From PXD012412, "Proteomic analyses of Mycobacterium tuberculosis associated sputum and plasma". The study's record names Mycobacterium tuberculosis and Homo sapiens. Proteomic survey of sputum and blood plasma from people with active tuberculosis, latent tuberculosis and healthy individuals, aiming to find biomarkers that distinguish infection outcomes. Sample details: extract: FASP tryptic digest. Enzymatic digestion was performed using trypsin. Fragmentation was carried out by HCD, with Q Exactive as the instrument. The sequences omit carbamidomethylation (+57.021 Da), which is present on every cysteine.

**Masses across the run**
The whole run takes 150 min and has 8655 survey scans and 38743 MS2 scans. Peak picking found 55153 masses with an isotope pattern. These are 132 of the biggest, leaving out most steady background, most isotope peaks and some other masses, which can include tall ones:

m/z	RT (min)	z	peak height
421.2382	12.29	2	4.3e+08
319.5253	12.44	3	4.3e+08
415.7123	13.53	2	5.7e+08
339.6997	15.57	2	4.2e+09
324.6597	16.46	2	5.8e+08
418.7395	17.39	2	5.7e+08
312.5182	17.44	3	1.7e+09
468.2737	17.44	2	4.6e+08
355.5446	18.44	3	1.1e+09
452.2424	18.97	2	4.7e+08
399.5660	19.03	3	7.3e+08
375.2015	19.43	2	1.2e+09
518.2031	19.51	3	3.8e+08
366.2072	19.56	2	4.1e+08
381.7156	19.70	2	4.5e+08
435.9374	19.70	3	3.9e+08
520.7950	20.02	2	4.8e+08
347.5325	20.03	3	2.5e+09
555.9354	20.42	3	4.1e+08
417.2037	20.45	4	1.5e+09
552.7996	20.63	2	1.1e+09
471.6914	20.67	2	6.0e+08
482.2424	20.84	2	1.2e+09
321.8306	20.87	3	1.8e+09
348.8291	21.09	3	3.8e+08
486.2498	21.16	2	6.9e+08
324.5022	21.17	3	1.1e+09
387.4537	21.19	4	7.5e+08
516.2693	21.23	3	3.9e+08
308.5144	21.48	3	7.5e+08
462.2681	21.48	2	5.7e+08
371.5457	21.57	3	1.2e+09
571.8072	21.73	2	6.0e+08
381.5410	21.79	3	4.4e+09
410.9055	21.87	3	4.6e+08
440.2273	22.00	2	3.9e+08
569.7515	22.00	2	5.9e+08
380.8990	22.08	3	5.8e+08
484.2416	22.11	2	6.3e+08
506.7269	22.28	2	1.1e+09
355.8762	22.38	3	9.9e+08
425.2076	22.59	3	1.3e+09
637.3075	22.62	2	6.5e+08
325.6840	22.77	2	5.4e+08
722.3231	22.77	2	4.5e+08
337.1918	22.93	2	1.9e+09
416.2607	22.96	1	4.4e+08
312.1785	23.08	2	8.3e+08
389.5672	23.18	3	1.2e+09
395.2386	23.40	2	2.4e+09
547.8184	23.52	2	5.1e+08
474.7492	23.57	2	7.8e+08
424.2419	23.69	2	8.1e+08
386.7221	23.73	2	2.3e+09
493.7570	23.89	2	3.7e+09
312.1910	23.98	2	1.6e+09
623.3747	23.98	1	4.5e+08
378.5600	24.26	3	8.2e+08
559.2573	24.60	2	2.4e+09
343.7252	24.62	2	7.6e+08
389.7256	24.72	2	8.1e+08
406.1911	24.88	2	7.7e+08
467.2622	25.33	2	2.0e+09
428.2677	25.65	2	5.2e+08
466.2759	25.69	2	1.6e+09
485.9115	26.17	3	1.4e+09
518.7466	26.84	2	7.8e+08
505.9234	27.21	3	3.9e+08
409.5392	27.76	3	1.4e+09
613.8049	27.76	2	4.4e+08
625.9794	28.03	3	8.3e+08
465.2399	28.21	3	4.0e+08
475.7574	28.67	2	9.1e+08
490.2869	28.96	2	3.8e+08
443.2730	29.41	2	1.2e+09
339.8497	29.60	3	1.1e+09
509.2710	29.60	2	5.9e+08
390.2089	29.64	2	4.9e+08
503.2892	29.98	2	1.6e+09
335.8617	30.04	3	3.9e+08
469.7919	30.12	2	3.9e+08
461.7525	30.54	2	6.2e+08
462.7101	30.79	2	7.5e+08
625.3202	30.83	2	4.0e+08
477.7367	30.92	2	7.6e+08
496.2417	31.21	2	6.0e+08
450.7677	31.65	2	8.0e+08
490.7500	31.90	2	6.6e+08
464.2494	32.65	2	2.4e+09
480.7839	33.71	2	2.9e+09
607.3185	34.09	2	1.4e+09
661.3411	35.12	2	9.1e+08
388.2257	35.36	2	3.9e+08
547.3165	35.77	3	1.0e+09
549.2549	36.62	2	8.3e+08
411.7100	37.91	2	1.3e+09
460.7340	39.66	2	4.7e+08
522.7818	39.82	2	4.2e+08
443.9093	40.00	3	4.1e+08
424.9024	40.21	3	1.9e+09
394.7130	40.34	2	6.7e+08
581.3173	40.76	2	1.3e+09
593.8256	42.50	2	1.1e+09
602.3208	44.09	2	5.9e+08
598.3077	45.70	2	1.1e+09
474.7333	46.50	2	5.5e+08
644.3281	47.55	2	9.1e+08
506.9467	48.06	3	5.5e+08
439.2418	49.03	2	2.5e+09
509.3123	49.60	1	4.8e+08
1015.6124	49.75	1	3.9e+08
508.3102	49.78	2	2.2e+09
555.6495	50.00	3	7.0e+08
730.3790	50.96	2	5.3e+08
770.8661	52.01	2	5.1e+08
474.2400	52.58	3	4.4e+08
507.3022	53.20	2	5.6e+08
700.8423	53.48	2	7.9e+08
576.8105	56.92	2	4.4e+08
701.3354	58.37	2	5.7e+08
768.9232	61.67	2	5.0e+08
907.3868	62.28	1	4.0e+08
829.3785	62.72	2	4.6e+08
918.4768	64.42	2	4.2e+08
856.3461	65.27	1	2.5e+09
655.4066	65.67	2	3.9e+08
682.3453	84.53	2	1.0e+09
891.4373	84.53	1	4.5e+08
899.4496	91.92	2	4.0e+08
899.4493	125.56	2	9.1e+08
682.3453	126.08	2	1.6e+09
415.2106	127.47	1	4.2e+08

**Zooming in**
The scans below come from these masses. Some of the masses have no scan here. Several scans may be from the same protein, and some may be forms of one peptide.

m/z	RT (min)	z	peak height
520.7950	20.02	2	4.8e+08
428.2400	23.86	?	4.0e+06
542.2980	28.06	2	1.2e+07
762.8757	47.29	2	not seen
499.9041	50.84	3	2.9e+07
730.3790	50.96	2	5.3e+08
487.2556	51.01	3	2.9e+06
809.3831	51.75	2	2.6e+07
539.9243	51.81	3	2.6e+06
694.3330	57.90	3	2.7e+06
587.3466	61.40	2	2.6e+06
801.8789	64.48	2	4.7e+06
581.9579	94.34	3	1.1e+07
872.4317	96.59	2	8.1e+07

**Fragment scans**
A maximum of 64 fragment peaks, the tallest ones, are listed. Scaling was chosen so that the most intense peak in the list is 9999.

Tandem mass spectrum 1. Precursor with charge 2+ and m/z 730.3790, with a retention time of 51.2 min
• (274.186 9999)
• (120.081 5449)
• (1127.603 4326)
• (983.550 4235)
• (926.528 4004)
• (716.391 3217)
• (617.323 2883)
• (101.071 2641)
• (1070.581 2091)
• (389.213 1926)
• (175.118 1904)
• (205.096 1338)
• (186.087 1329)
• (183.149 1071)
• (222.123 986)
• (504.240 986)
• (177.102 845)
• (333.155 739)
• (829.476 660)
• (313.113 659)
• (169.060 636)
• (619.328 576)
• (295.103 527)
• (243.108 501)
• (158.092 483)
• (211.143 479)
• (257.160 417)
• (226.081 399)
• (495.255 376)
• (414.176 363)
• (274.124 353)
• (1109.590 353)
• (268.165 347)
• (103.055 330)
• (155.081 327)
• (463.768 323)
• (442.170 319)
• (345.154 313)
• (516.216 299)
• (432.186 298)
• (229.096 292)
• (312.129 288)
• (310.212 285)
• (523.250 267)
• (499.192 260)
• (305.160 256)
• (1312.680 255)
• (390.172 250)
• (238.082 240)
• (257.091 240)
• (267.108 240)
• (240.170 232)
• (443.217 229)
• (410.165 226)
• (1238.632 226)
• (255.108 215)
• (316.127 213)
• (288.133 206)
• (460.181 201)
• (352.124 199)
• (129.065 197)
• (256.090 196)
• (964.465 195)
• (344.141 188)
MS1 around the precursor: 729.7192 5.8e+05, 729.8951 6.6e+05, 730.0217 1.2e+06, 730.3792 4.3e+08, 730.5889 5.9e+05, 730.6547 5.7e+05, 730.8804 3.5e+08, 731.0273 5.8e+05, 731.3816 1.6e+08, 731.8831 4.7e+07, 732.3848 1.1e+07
Peak labels: 175.118 is y_1 +R | 274.186 is y_2 +V | 389.213 is y_3 +D | 504.240 is y_4 +D | 617.323 is y_5 +L | 716.391 is y_6 +V | 829.476 is y_7 +I | 926.528 is y_8 +P | 463.768 is y_8++ | 983.550 is y_9 +G | 1070.581 is y_10 +S | 1127.603 is y_11 +G | 1312.680 is y_13 +GQ | 205.096 is b_2 +FG | 333.155 is b_3 +Q | 390.172 is b_4 +G | 158.092 is y_1-NH3 | 257.160 is y_2-NH3 | 1109.590 is y_11-H2O | 1238.632 is y_12-NH3 | 619.328 is y_12-H2O++ | 316.127 is b_3-NH3 | 460.181 is b_5-NH3 | 516.216 is b_6-H2O | 177.102 is a_2 | 305.160 is a_3 | 155.081 is GP internal | 183.149 is PI-CO internal | 186.087 is GQ internal | 211.143 is PI internal | 243.108 is GQG internal | 268.165 is GPI internal | 310.212 is PIV internal | 344.141 is LDD internal | 101.071 is imm Q | 120.081 is imm F
Shortlist: {"FGQGSGPIVLDDVR": "99%"}
Protein: Scavenger receptor cysteine-rich domain-containing protein DMBT1 (DMBT1, Q9UGM3)

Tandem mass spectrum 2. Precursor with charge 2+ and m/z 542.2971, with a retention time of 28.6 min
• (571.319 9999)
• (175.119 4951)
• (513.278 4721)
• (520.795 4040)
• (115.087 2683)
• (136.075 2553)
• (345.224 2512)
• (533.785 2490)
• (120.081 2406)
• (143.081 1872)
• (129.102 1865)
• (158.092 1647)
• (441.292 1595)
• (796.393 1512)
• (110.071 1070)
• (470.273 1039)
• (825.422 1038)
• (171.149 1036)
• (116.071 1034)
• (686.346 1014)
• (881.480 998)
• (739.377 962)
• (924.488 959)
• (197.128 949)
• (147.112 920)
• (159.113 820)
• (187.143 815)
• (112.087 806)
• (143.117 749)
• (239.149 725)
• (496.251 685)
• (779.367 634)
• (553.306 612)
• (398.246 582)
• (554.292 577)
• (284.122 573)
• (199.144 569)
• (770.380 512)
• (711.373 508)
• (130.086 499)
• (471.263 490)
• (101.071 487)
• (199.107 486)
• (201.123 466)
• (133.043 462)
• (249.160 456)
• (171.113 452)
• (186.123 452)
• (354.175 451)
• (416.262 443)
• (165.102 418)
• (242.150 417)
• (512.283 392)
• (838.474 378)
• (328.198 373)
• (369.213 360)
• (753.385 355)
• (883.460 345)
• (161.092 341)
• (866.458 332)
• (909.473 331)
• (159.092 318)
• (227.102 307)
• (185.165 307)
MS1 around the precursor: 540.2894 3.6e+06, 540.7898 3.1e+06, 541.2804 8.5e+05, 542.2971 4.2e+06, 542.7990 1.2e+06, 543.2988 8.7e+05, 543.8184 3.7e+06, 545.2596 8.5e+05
Peak labels: 175.119 is y_1 +R | 345.224 is y_3 +GL | 571.319 is y_5 +PE | 513.278 is b_4 | 739.377 is b_6 +PE | 796.393 is b_7 +G | 909.473 is b_8 +L | 158.092 is y_1-NH3 | 328.198 is y_3-NH3 | 553.306 is y_5-H2O | 554.292 is y_5-NH3 | 753.385 is y_7-H2O | 496.251 is b_4-NH3 | 779.367 is b_7-NH3 | 129.102 is a_1 | 711.373 is a_6 | 881.480 is a_8 | 533.785 is precursor-NH3++ | 143.117 is GL-CO internal | 171.113 is GL internal | 199.107 is EP-CO internal | 227.102 is EP internal | 284.122 is PEG internal | 112.087 is imm R-NH3
Shortlist: {"(+43.01)-LRAEPEGLR": "50%", "(+43.01)-LRAEEPGLR": "25%"}
The peaks leave doubt about the order of one residue pair.

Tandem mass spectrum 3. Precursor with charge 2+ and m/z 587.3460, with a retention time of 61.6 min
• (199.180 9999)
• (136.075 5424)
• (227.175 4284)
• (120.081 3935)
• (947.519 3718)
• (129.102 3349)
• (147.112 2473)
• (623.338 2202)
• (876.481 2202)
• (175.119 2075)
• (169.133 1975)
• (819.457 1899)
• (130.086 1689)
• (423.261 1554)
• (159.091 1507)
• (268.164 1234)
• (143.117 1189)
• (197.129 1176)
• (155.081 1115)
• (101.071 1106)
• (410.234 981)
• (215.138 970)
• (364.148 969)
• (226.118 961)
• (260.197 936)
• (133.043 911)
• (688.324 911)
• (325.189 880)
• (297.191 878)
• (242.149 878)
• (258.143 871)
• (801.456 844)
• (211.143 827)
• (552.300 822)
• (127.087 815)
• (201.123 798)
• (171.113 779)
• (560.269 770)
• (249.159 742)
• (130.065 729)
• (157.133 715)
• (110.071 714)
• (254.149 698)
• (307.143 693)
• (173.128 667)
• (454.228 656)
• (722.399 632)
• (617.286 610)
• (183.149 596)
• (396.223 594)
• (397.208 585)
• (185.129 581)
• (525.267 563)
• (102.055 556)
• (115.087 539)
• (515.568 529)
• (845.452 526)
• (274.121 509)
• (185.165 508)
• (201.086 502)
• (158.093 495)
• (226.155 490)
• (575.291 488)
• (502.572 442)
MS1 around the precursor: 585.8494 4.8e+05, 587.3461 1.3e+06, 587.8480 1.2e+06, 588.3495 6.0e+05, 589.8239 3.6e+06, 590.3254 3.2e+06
Peak labels: 147.112 is y_1 +K | 260.197 is y_2 +L | 423.261 is y_3 +Y | 552.300 is y_4 +E | 623.338 is y_5 +A | 722.399 is y_6 +V | 819.457 is y_7 +P | 410.234 is y_7++ | 876.481 is y_8 +G | 947.519 is y_9 +A | 227.175 is b_2 +LL | 129.102 is y_1-H2O | 130.086 is y_1-NH3 | 801.456 is y_7-H2O | 199.180 is a_2 | 127.087 is GP-CO internal | 143.117 is VA-CO internal | 155.081 is GP internal | 157.133 is LA-CO internal | 169.133 is PV-CO internal | 171.113 is VA internal | 185.129 is LA internal | 197.129 is PV internal | 201.086 is AE internal | 226.118 is AGP internal | 242.149 is LAG internal | 254.149 is GPV internal | 268.164 is PVA internal | 325.189 is AGPV internal | 364.148 is AEY internal | 397.208 is PVAE internal | 560.269 is PVAEY internal | 102.055 is imm E | 136.075 is imm Y
Shortlist: {"LLAGPVAEYLK": "99%"}
Protein: Adenylyl cyclase-associated protein 1 (CAP1, Q01518)

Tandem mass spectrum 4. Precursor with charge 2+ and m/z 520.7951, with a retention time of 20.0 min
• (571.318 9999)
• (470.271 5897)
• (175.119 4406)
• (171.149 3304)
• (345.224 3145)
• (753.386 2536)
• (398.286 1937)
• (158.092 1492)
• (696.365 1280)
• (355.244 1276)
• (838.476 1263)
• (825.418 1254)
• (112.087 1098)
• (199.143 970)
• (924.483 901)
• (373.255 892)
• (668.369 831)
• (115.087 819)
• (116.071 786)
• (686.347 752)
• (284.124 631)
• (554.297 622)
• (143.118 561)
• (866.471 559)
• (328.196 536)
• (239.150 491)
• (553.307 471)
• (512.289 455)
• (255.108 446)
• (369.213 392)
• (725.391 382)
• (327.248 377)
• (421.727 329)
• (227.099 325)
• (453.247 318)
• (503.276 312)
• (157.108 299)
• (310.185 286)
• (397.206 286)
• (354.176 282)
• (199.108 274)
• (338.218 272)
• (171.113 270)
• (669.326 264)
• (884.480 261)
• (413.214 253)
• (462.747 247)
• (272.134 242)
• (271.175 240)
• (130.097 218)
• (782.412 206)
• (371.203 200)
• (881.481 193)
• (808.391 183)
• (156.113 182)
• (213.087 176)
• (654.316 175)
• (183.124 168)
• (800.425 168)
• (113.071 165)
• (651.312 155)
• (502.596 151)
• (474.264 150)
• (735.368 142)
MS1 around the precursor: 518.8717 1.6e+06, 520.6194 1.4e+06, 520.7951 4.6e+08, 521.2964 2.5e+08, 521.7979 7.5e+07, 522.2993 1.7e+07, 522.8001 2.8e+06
Peak labels: 175.119 is y_1 +R | 345.224 is y_3 +GL | 474.264 is y_4 +E | 571.318 is y_5 +P | 470.271 is b_4 | 696.365 is b_6 +PE | 753.386 is b_7 +G | 866.471 is b_8 +L | 157.108 is y_1-H2O | 158.092 is y_1-NH3 | 271.175 is y_2-NH3 | 328.196 is y_3-NH3 | 553.307 is y_5-H2O | 554.297 is y_5-NH3 | 453.247 is b_4-NH3 | 668.369 is a_6 | 725.391 is a_7 | 838.476 is a_8 | 143.118 is GL-CO internal | 171.113 is GL internal | 284.124 is PEG internal | 397.206 is PEGL internal | 112.087 is imm R-NH3
Shortlist: {"LRAEPEGLR": "75%"}

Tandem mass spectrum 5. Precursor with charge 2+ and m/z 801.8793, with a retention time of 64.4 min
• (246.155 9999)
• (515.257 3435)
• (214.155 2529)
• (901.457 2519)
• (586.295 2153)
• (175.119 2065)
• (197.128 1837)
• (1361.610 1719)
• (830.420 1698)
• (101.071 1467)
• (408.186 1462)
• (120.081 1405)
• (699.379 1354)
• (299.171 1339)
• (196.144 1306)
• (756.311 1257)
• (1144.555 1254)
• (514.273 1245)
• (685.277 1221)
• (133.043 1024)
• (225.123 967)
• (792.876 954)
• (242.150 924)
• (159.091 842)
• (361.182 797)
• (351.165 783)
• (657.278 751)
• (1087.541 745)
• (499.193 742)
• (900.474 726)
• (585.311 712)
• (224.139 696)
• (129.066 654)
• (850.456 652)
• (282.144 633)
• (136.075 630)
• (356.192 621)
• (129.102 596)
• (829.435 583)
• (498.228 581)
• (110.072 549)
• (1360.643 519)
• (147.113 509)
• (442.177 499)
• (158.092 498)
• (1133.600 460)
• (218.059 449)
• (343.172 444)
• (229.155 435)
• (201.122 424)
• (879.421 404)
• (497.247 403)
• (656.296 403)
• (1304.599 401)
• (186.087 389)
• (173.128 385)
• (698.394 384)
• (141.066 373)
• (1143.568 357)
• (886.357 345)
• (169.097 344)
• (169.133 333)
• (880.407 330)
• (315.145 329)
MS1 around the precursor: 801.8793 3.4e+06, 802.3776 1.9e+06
Peak labels: 175.119 is y_1 +R | 246.155 is y_2 +A | 361.182 is y_3 +N(+0.98) | 515.257 is y_5 +PG | 586.295 is y_6 +A | 699.379 is y_7 +L | 830.420 is y_8 +M | 901.457 is y_9 +A | 1087.541 is y_10 +W | 1144.555 is y_11 +G | 1304.599 is y_12 +C | 1361.610 is y_13 +G | 242.150 is b_2 +QL | 299.171 is b_3 +G | 158.092 is y_1-NH3 | 343.172 is y_3-H2O | 498.228 is y_5-NH3 | 224.139 is b_2-H2O | 225.123 is b_2-NH3 | 282.144 is b_3-NH3 | 442.177 is b_4-NH3 | 499.193 is b_5-NH3 | 685.277 is b_6-NH3 | 756.311 is b_7-NH3 | 101.071 is a_1 | 214.155 is a_2 | 792.876 is precursor-H2O++ | 169.097 is AP internal | 218.059 is GC internal | 315.145 is GWA internal | 133.043 is imm C(cam) | 159.091 is imm W
Shortlist: {"QLGCGWAMLAPGN(+0.98)AR": "99%"}
Protein: Scavenger receptor cysteine-rich domain-containing protein DMBT1 (DMBT1, Q9UGM3)

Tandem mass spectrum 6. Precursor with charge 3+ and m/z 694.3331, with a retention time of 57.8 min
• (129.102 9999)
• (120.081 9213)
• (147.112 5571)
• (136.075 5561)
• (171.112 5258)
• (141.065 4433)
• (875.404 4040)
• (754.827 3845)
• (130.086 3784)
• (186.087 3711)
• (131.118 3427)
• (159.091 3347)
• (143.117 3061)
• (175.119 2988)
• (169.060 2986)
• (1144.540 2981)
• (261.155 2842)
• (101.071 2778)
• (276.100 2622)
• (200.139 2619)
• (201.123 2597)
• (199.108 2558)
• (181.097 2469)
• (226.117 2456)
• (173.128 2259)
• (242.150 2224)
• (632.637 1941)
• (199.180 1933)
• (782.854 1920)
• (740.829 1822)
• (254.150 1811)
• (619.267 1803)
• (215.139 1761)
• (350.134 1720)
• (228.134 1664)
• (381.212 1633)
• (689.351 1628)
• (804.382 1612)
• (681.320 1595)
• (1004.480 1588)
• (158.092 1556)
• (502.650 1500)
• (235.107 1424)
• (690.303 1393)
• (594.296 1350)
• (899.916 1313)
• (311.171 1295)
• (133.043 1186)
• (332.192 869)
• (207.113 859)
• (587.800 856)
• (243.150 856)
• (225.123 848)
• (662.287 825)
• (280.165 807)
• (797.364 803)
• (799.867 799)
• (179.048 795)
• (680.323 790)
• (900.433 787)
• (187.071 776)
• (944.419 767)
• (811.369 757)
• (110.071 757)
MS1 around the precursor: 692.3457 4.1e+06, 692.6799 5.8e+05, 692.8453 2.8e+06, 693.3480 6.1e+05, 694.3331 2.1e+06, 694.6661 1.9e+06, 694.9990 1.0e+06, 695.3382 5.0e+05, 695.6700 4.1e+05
Peak labels: 147.112 is y_1 +K | 261.155 is y_2 +N | 332.192 is y_3 +A | 619.267 is y_11++ | 799.867 is y_14++ +TLF | 899.916 is y_16++ +TV | 632.637 is y_17+++ +P | 186.087 is b_2 +AN | 129.102 is y_1-H2O | 130.086 is y_1-NH3 | 740.829 is y_13-NH3++ | 169.060 is b_2-NH3 | 158.092 is a_2 | 101.071 is imm Q | 120.081 is imm F
Shortlist: {"ANPTVTLFPPSSEELQANK plus a calcium ion in place of two protons (+37.947 Da), site not determined": "40%"}
Protein: Immunoglobulin lambda-1 light chain (P0DOX8) (or a close relative), if the peptide is right

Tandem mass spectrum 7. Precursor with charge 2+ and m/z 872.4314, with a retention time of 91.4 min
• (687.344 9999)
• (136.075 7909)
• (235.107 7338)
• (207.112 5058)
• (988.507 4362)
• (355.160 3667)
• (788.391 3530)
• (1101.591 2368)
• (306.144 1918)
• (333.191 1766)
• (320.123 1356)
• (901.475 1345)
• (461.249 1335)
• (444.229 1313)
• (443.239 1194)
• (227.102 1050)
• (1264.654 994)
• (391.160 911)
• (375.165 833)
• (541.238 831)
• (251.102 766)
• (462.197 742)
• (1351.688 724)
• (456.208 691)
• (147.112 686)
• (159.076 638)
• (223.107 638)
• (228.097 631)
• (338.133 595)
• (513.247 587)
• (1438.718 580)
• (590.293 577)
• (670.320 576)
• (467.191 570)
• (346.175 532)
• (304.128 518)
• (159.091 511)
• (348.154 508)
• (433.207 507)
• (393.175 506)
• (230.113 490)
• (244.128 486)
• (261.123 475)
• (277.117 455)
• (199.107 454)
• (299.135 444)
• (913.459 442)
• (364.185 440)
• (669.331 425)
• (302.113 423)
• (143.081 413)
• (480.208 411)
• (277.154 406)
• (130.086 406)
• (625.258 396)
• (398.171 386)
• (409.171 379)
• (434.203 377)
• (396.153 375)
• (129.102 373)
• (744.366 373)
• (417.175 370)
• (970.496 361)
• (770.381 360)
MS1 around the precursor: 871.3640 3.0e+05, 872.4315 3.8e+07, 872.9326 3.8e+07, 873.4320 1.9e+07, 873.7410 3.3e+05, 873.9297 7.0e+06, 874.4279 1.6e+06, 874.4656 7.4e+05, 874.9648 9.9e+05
Peak labels: 147.112 is y_1 +K | 333.191 is y_2 +W | 461.249 is y_3 +Q | 590.293 is y_4 +E | 687.344 is y_5 +P | 788.391 is y_6 +T | 901.475 is y_7 +L | 988.507 is y_8 +S | 1101.591 is y_9 +L | 1264.654 is y_10 +Y | 1351.688 is y_11 +S | 1438.718 is y_12 +S | 235.107 is b_2 +YA | 306.144 is b_3 +A | 393.175 is b_4 +S | 480.208 is b_5 +S | 129.102 is y_1-H2O | 130.086 is y_1-NH3 | 443.239 is y_3-H2O | 669.331 is y_5-H2O | 670.320 is y_5-NH3 | 770.381 is y_6-H2O | 970.496 is y_8-H2O | 375.165 is b_4-H2O | 462.197 is b_5-H2O | 625.258 is b_6-H2O | 207.112 is a_2 | 143.081 is AA internal | 159.076 is AS internal | 199.107 is TP internal | 223.107 is SY-CO internal | 227.102 is PE internal | 230.113 is AAS internal | 251.102 is SY internal | 277.154 is YL internal | 320.123 is SSY-H2O internal | 338.133 is SSY internal | 346.175 is SYL-H2O internal | 355.160 is PEQ internal | 364.185 is SYL internal | 409.171 is ASSY internal | 456.208 is TPEQ internal | 541.238 is PEQW internal | 136.075 is imm Y | 159.091 is imm W
Shortlist: {"YAASSYLSLTPEQWK": "99%"}
Protein: Immunoglobulin lambda-1 light chain (P0DOX8) (or a close relative)

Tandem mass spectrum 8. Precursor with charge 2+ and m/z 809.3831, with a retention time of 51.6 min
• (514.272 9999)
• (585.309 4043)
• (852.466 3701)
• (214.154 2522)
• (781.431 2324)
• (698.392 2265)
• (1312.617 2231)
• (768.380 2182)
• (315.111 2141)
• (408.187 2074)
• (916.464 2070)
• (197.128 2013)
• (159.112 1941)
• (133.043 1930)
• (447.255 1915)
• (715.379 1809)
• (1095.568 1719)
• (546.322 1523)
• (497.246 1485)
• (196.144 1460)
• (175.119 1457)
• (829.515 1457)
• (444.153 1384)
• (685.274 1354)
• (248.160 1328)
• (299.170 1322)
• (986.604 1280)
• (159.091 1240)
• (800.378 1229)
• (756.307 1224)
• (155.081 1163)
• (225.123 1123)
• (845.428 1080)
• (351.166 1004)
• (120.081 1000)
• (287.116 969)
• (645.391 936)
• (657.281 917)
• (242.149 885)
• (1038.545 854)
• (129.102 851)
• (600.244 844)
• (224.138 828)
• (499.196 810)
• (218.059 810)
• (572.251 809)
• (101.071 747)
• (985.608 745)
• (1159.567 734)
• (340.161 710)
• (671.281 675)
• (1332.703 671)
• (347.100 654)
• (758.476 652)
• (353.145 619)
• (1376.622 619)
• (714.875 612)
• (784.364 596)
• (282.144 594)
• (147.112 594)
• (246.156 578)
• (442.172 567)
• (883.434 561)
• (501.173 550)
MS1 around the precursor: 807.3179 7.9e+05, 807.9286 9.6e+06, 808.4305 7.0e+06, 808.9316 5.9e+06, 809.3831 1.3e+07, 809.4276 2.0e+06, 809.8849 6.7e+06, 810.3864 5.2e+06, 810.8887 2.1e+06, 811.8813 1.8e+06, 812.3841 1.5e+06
Against scan 5, the neutral mass is about 15.01 Da heavier. Shared peaks include that scan's b_2, b_3, y_1 and y_2. Shifted by that mass: scan 5's y_8 to 845.428, y_9 to 916.464, y_11 to 1159.567, y_13 to 1376.622.
Peak labels: 175.119 is y_1 +R | 246.156 is y_2 +A | 514.272 is y_5 +PGN | 585.309 is y_6 +A | 698.392 is y_7 +L | 845.428 is y_8 +M(+15.99) | 916.464 is y_9 +A | 1159.567 is y_11 +GW | 1376.622 is y_13 +GC | 242.149 is b_2 +QL | 299.170 is b_3 +G | 497.246 is y_5-NH3 | 781.431 is y_8-CH4SO | 852.466 is y_9-CH4SO | 1038.545 is y_10-CH4SO | 1095.568 is y_11-CH4SO | 1312.617 is y_13-CH4SO | 224.138 is b_2-H2O | 225.123 is b_2-NH3 | 282.144 is b_3-NH3 | 442.172 is b_4-NH3 | 499.196 is b_5-NH3 | 685.274 is b_6-NH3 | 756.307 is b_7-NH3 | 101.071 is a_1 | 214.154 is a_2 | 800.378 is precursor-H2O++ | 155.081 is PG internal | 218.059 is GC internal | 340.161 is APGN internal | 133.043 is imm C(cam) | 159.091 is imm W
Shortlist: {"QLGCGWAM(+15.99)LAPGNAR": "99%"}
Protein: Scavenger receptor cysteine-rich domain-containing protein DMBT1 (DMBT1, Q9UGM3)
Probable co-eluting peptide: SVPGCEGVALVVAQTK (2+), giving 147.112 is y_1 | 248.160 is y_2 | 447.255 is y_4 | 546.322 is y_5 | 645.391 is y_6 | 758.476 is y_7 | 829.515 is y_8 | 985.608 is y_10

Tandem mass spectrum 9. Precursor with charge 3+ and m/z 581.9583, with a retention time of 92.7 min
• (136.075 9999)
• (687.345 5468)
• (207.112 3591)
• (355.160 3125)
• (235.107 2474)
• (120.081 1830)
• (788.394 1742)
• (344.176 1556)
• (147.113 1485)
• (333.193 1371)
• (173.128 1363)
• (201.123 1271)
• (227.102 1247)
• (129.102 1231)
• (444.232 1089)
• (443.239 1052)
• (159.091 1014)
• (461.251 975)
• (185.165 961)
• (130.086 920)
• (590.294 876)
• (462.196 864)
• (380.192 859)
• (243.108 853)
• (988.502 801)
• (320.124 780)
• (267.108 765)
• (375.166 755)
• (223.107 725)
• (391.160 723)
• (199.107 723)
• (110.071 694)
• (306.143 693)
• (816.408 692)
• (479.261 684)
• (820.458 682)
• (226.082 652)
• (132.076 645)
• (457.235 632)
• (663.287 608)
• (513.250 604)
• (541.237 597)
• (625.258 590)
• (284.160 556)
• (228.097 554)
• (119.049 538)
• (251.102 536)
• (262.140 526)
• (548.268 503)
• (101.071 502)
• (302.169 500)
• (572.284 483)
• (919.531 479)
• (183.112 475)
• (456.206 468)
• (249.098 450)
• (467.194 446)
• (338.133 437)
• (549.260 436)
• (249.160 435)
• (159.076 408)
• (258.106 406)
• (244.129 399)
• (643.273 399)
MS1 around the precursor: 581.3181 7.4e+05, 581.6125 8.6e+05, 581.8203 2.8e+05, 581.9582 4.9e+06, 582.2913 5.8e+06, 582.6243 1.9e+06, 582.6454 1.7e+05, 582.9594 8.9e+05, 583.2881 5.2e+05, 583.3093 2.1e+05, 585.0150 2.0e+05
The same neutral mass as scan 7, at another charge. The peaks in common include scan 7's b_3, y_1, y_2, y_3, y_4, y_5, y_6 and y_8.
Peak labels: 147.113 is y_1 +K | 333.193 is y_2 +W | 461.251 is y_3 +Q | 590.294 is y_4 +E | 687.345 is y_5 +P | 344.176 is y_5++ | 788.394 is y_6 +T | 988.502 is y_8 +SL | 235.107 is b_2 +YA | 306.143 is b_3 +A | 643.273 is b_6 +SSY | 129.102 is y_1-H2O | 130.086 is y_1-NH3 | 443.239 is y_3-H2O | 572.284 is y_4-H2O | 375.166 is b_4-H2O | 462.196 is b_5-H2O | 625.258 is b_6-H2O | 207.112 is a_2 | 159.076 is AS internal | 173.128 is LS-CO internal | 183.112 is LS-H2O internal | 199.107 is TP internal | 201.123 is LS internal | 223.107 is SY-CO internal | 227.102 is PE internal | 251.102 is SY internal | 258.106 is EQ internal | 284.160 is SLT-H2O internal | 302.169 is SLT internal | 320.124 is SSY-H2O internal | 338.133 is SSY internal | 355.160 is PEQ internal | 456.206 is TPEQ internal | 541.237 is PEQW internal | 101.071 is imm Q | 136.075 is imm Y | 159.091 is imm W
Shortlist: {"YAASSYLSLTPEQWK": "99%"}
Protein: Immunoglobulin lambda-1 light chain (P0DOX8) (or a close relative)

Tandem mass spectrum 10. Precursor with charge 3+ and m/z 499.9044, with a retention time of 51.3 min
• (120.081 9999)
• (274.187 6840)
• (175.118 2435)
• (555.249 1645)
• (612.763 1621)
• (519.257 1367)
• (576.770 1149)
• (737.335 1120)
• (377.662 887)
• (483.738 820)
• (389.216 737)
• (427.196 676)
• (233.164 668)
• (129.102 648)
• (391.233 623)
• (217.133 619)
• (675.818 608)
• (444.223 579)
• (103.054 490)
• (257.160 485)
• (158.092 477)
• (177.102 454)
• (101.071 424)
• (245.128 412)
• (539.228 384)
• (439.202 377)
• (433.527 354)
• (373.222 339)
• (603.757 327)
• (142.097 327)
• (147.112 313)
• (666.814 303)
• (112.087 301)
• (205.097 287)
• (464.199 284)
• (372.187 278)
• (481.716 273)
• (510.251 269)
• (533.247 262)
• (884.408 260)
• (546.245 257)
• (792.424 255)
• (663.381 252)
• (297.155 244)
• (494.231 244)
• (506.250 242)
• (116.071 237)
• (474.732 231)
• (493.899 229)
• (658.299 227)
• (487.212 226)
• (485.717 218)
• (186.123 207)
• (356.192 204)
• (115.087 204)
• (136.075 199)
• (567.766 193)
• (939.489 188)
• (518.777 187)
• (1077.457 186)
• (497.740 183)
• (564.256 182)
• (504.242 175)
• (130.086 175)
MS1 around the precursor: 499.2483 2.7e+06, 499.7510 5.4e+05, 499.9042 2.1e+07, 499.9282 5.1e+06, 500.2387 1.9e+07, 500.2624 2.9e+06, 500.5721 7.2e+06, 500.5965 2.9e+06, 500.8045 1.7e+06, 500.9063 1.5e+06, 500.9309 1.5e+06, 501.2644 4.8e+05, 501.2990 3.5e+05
Peak labels: 175.118 is y_1 +R | 274.187 is y_2 +V | 389.216 is y_3 +D | 675.818 is y_13++ | 205.097 is b_2 +FG | 158.092 is y_1-NH3 | 257.160 is y_2-NH3 | 372.187 is y_3-NH3 | 666.814 is y_13-H2O++ | 939.489 is b_10-NH3 | 177.102 is a_2 | 493.899 is precursor-H2O+++ | 494.231 is precursor-NH3+++ | 101.071 is imm Q | 112.087 is imm R-NH3 | 120.081 is imm F
Shortlist: {"FGQGSGPIVLDDVR with a calcium ion in place of two protons (+37.947 Da); the site is not settled": "40%"}
Protein: Scavenger receptor cysteine-rich domain-containing protein DMBT1 (DMBT1, Q9UGM3), if the peptide is right

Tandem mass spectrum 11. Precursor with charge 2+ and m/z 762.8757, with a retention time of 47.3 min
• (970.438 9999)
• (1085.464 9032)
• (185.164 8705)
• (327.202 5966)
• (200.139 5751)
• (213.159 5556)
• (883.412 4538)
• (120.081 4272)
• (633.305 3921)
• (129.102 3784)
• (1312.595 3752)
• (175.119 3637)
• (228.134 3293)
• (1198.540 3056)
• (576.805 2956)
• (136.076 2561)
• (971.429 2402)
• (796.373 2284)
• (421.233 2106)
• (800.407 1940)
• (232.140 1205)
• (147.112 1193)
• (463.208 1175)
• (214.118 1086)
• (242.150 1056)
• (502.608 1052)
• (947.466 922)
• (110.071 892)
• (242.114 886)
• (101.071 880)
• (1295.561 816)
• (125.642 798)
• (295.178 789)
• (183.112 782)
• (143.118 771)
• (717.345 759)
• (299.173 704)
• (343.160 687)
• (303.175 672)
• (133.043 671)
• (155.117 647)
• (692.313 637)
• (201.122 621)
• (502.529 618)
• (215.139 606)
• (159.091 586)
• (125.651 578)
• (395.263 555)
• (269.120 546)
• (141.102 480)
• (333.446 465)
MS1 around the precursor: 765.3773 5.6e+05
Peak labels: 175.119 is y_1 +R | 232.140 is y_2 +G | 303.175 is y_3 +A | 463.208 is y_4 +C | 633.305 is y_6 +GL | 796.373 is y_7 +Y | 883.412 is y_8 +S | 970.438 is y_9 +S | 1085.464 is y_10 +N(+0.98) | 1198.540 is y_11 +L | 1312.595 is y_12 +N | 213.159 is b_2 +LV | 327.202 is b_3 +N | 1295.561 is y_12-NH3 | 185.164 is a_2 | 200.139 is NL-CO internal | 214.118 is VN internal | 228.134 is NL internal | 343.160 is NLN(+0.98) internal | 133.043 is imm C(cam) | 136.076 is imm Y
Shortlist: {"LVNLN(+0.98)SSYGLCAGR": "99%"}
Protein: Scavenger receptor cysteine-rich domain-containing protein DMBT1 (DMBT1, Q9UGM3)

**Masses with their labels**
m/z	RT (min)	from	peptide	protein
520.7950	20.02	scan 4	LRAEPEGLR (uncertain)	-
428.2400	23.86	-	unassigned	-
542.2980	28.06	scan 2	(+43.01)-LRAEPEGLR (only a guess)	-
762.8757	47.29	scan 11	LVNLN(+0.98)SSYGLCAGR	DMBT1
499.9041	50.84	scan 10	FGQGSGPIVLDDVR + a calcium ion in place of two protons (+37.947 Da) (site open) (only a guess)	DMBT1, if the peptide is right
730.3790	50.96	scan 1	FGQGSGPIVLDDVR	DMBT1
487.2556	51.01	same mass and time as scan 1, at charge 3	FGQGSGPIVLDDVR	DMBT1
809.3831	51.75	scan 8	QLGCGWAM(+15.99)LAPGNAR	DMBT1
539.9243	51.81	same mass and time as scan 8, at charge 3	QLGCGWAM(+15.99)LAPGNAR	DMBT1
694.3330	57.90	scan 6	ANPTVTLFPPSSEELQANK plus a calcium ion in place of two protons (+37.947 Da), site not determined (only a guess)	Immunoglobulin lambda-1 light chain (P0DOX8) (or a close relative), if the peptide is right
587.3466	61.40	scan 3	LLAGPVAEYLK	CAP1
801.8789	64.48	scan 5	QLGCGWAMLAPGN(+0.98)AR	DMBT1
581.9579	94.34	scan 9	YAASSYLSLTPEQWK	Immunoglobulin lambda-1 light chain (P0DOX8) (or a close relative)
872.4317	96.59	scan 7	YAASSYLSLTPEQWK	Immunoglobulin lambda-1 light chain (P0DOX8) (or a close relative)

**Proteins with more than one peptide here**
- Scans 1, 5, 8 and 11: 3 peptides of Scavenger receptor cysteine-rich domain-containing protein DMBT1 (DMBT1, Q9UGM3). These scans cover residues 289-302, 534-548 and 1885-1898 of its 2413 residues. Scan 10 may belong here too.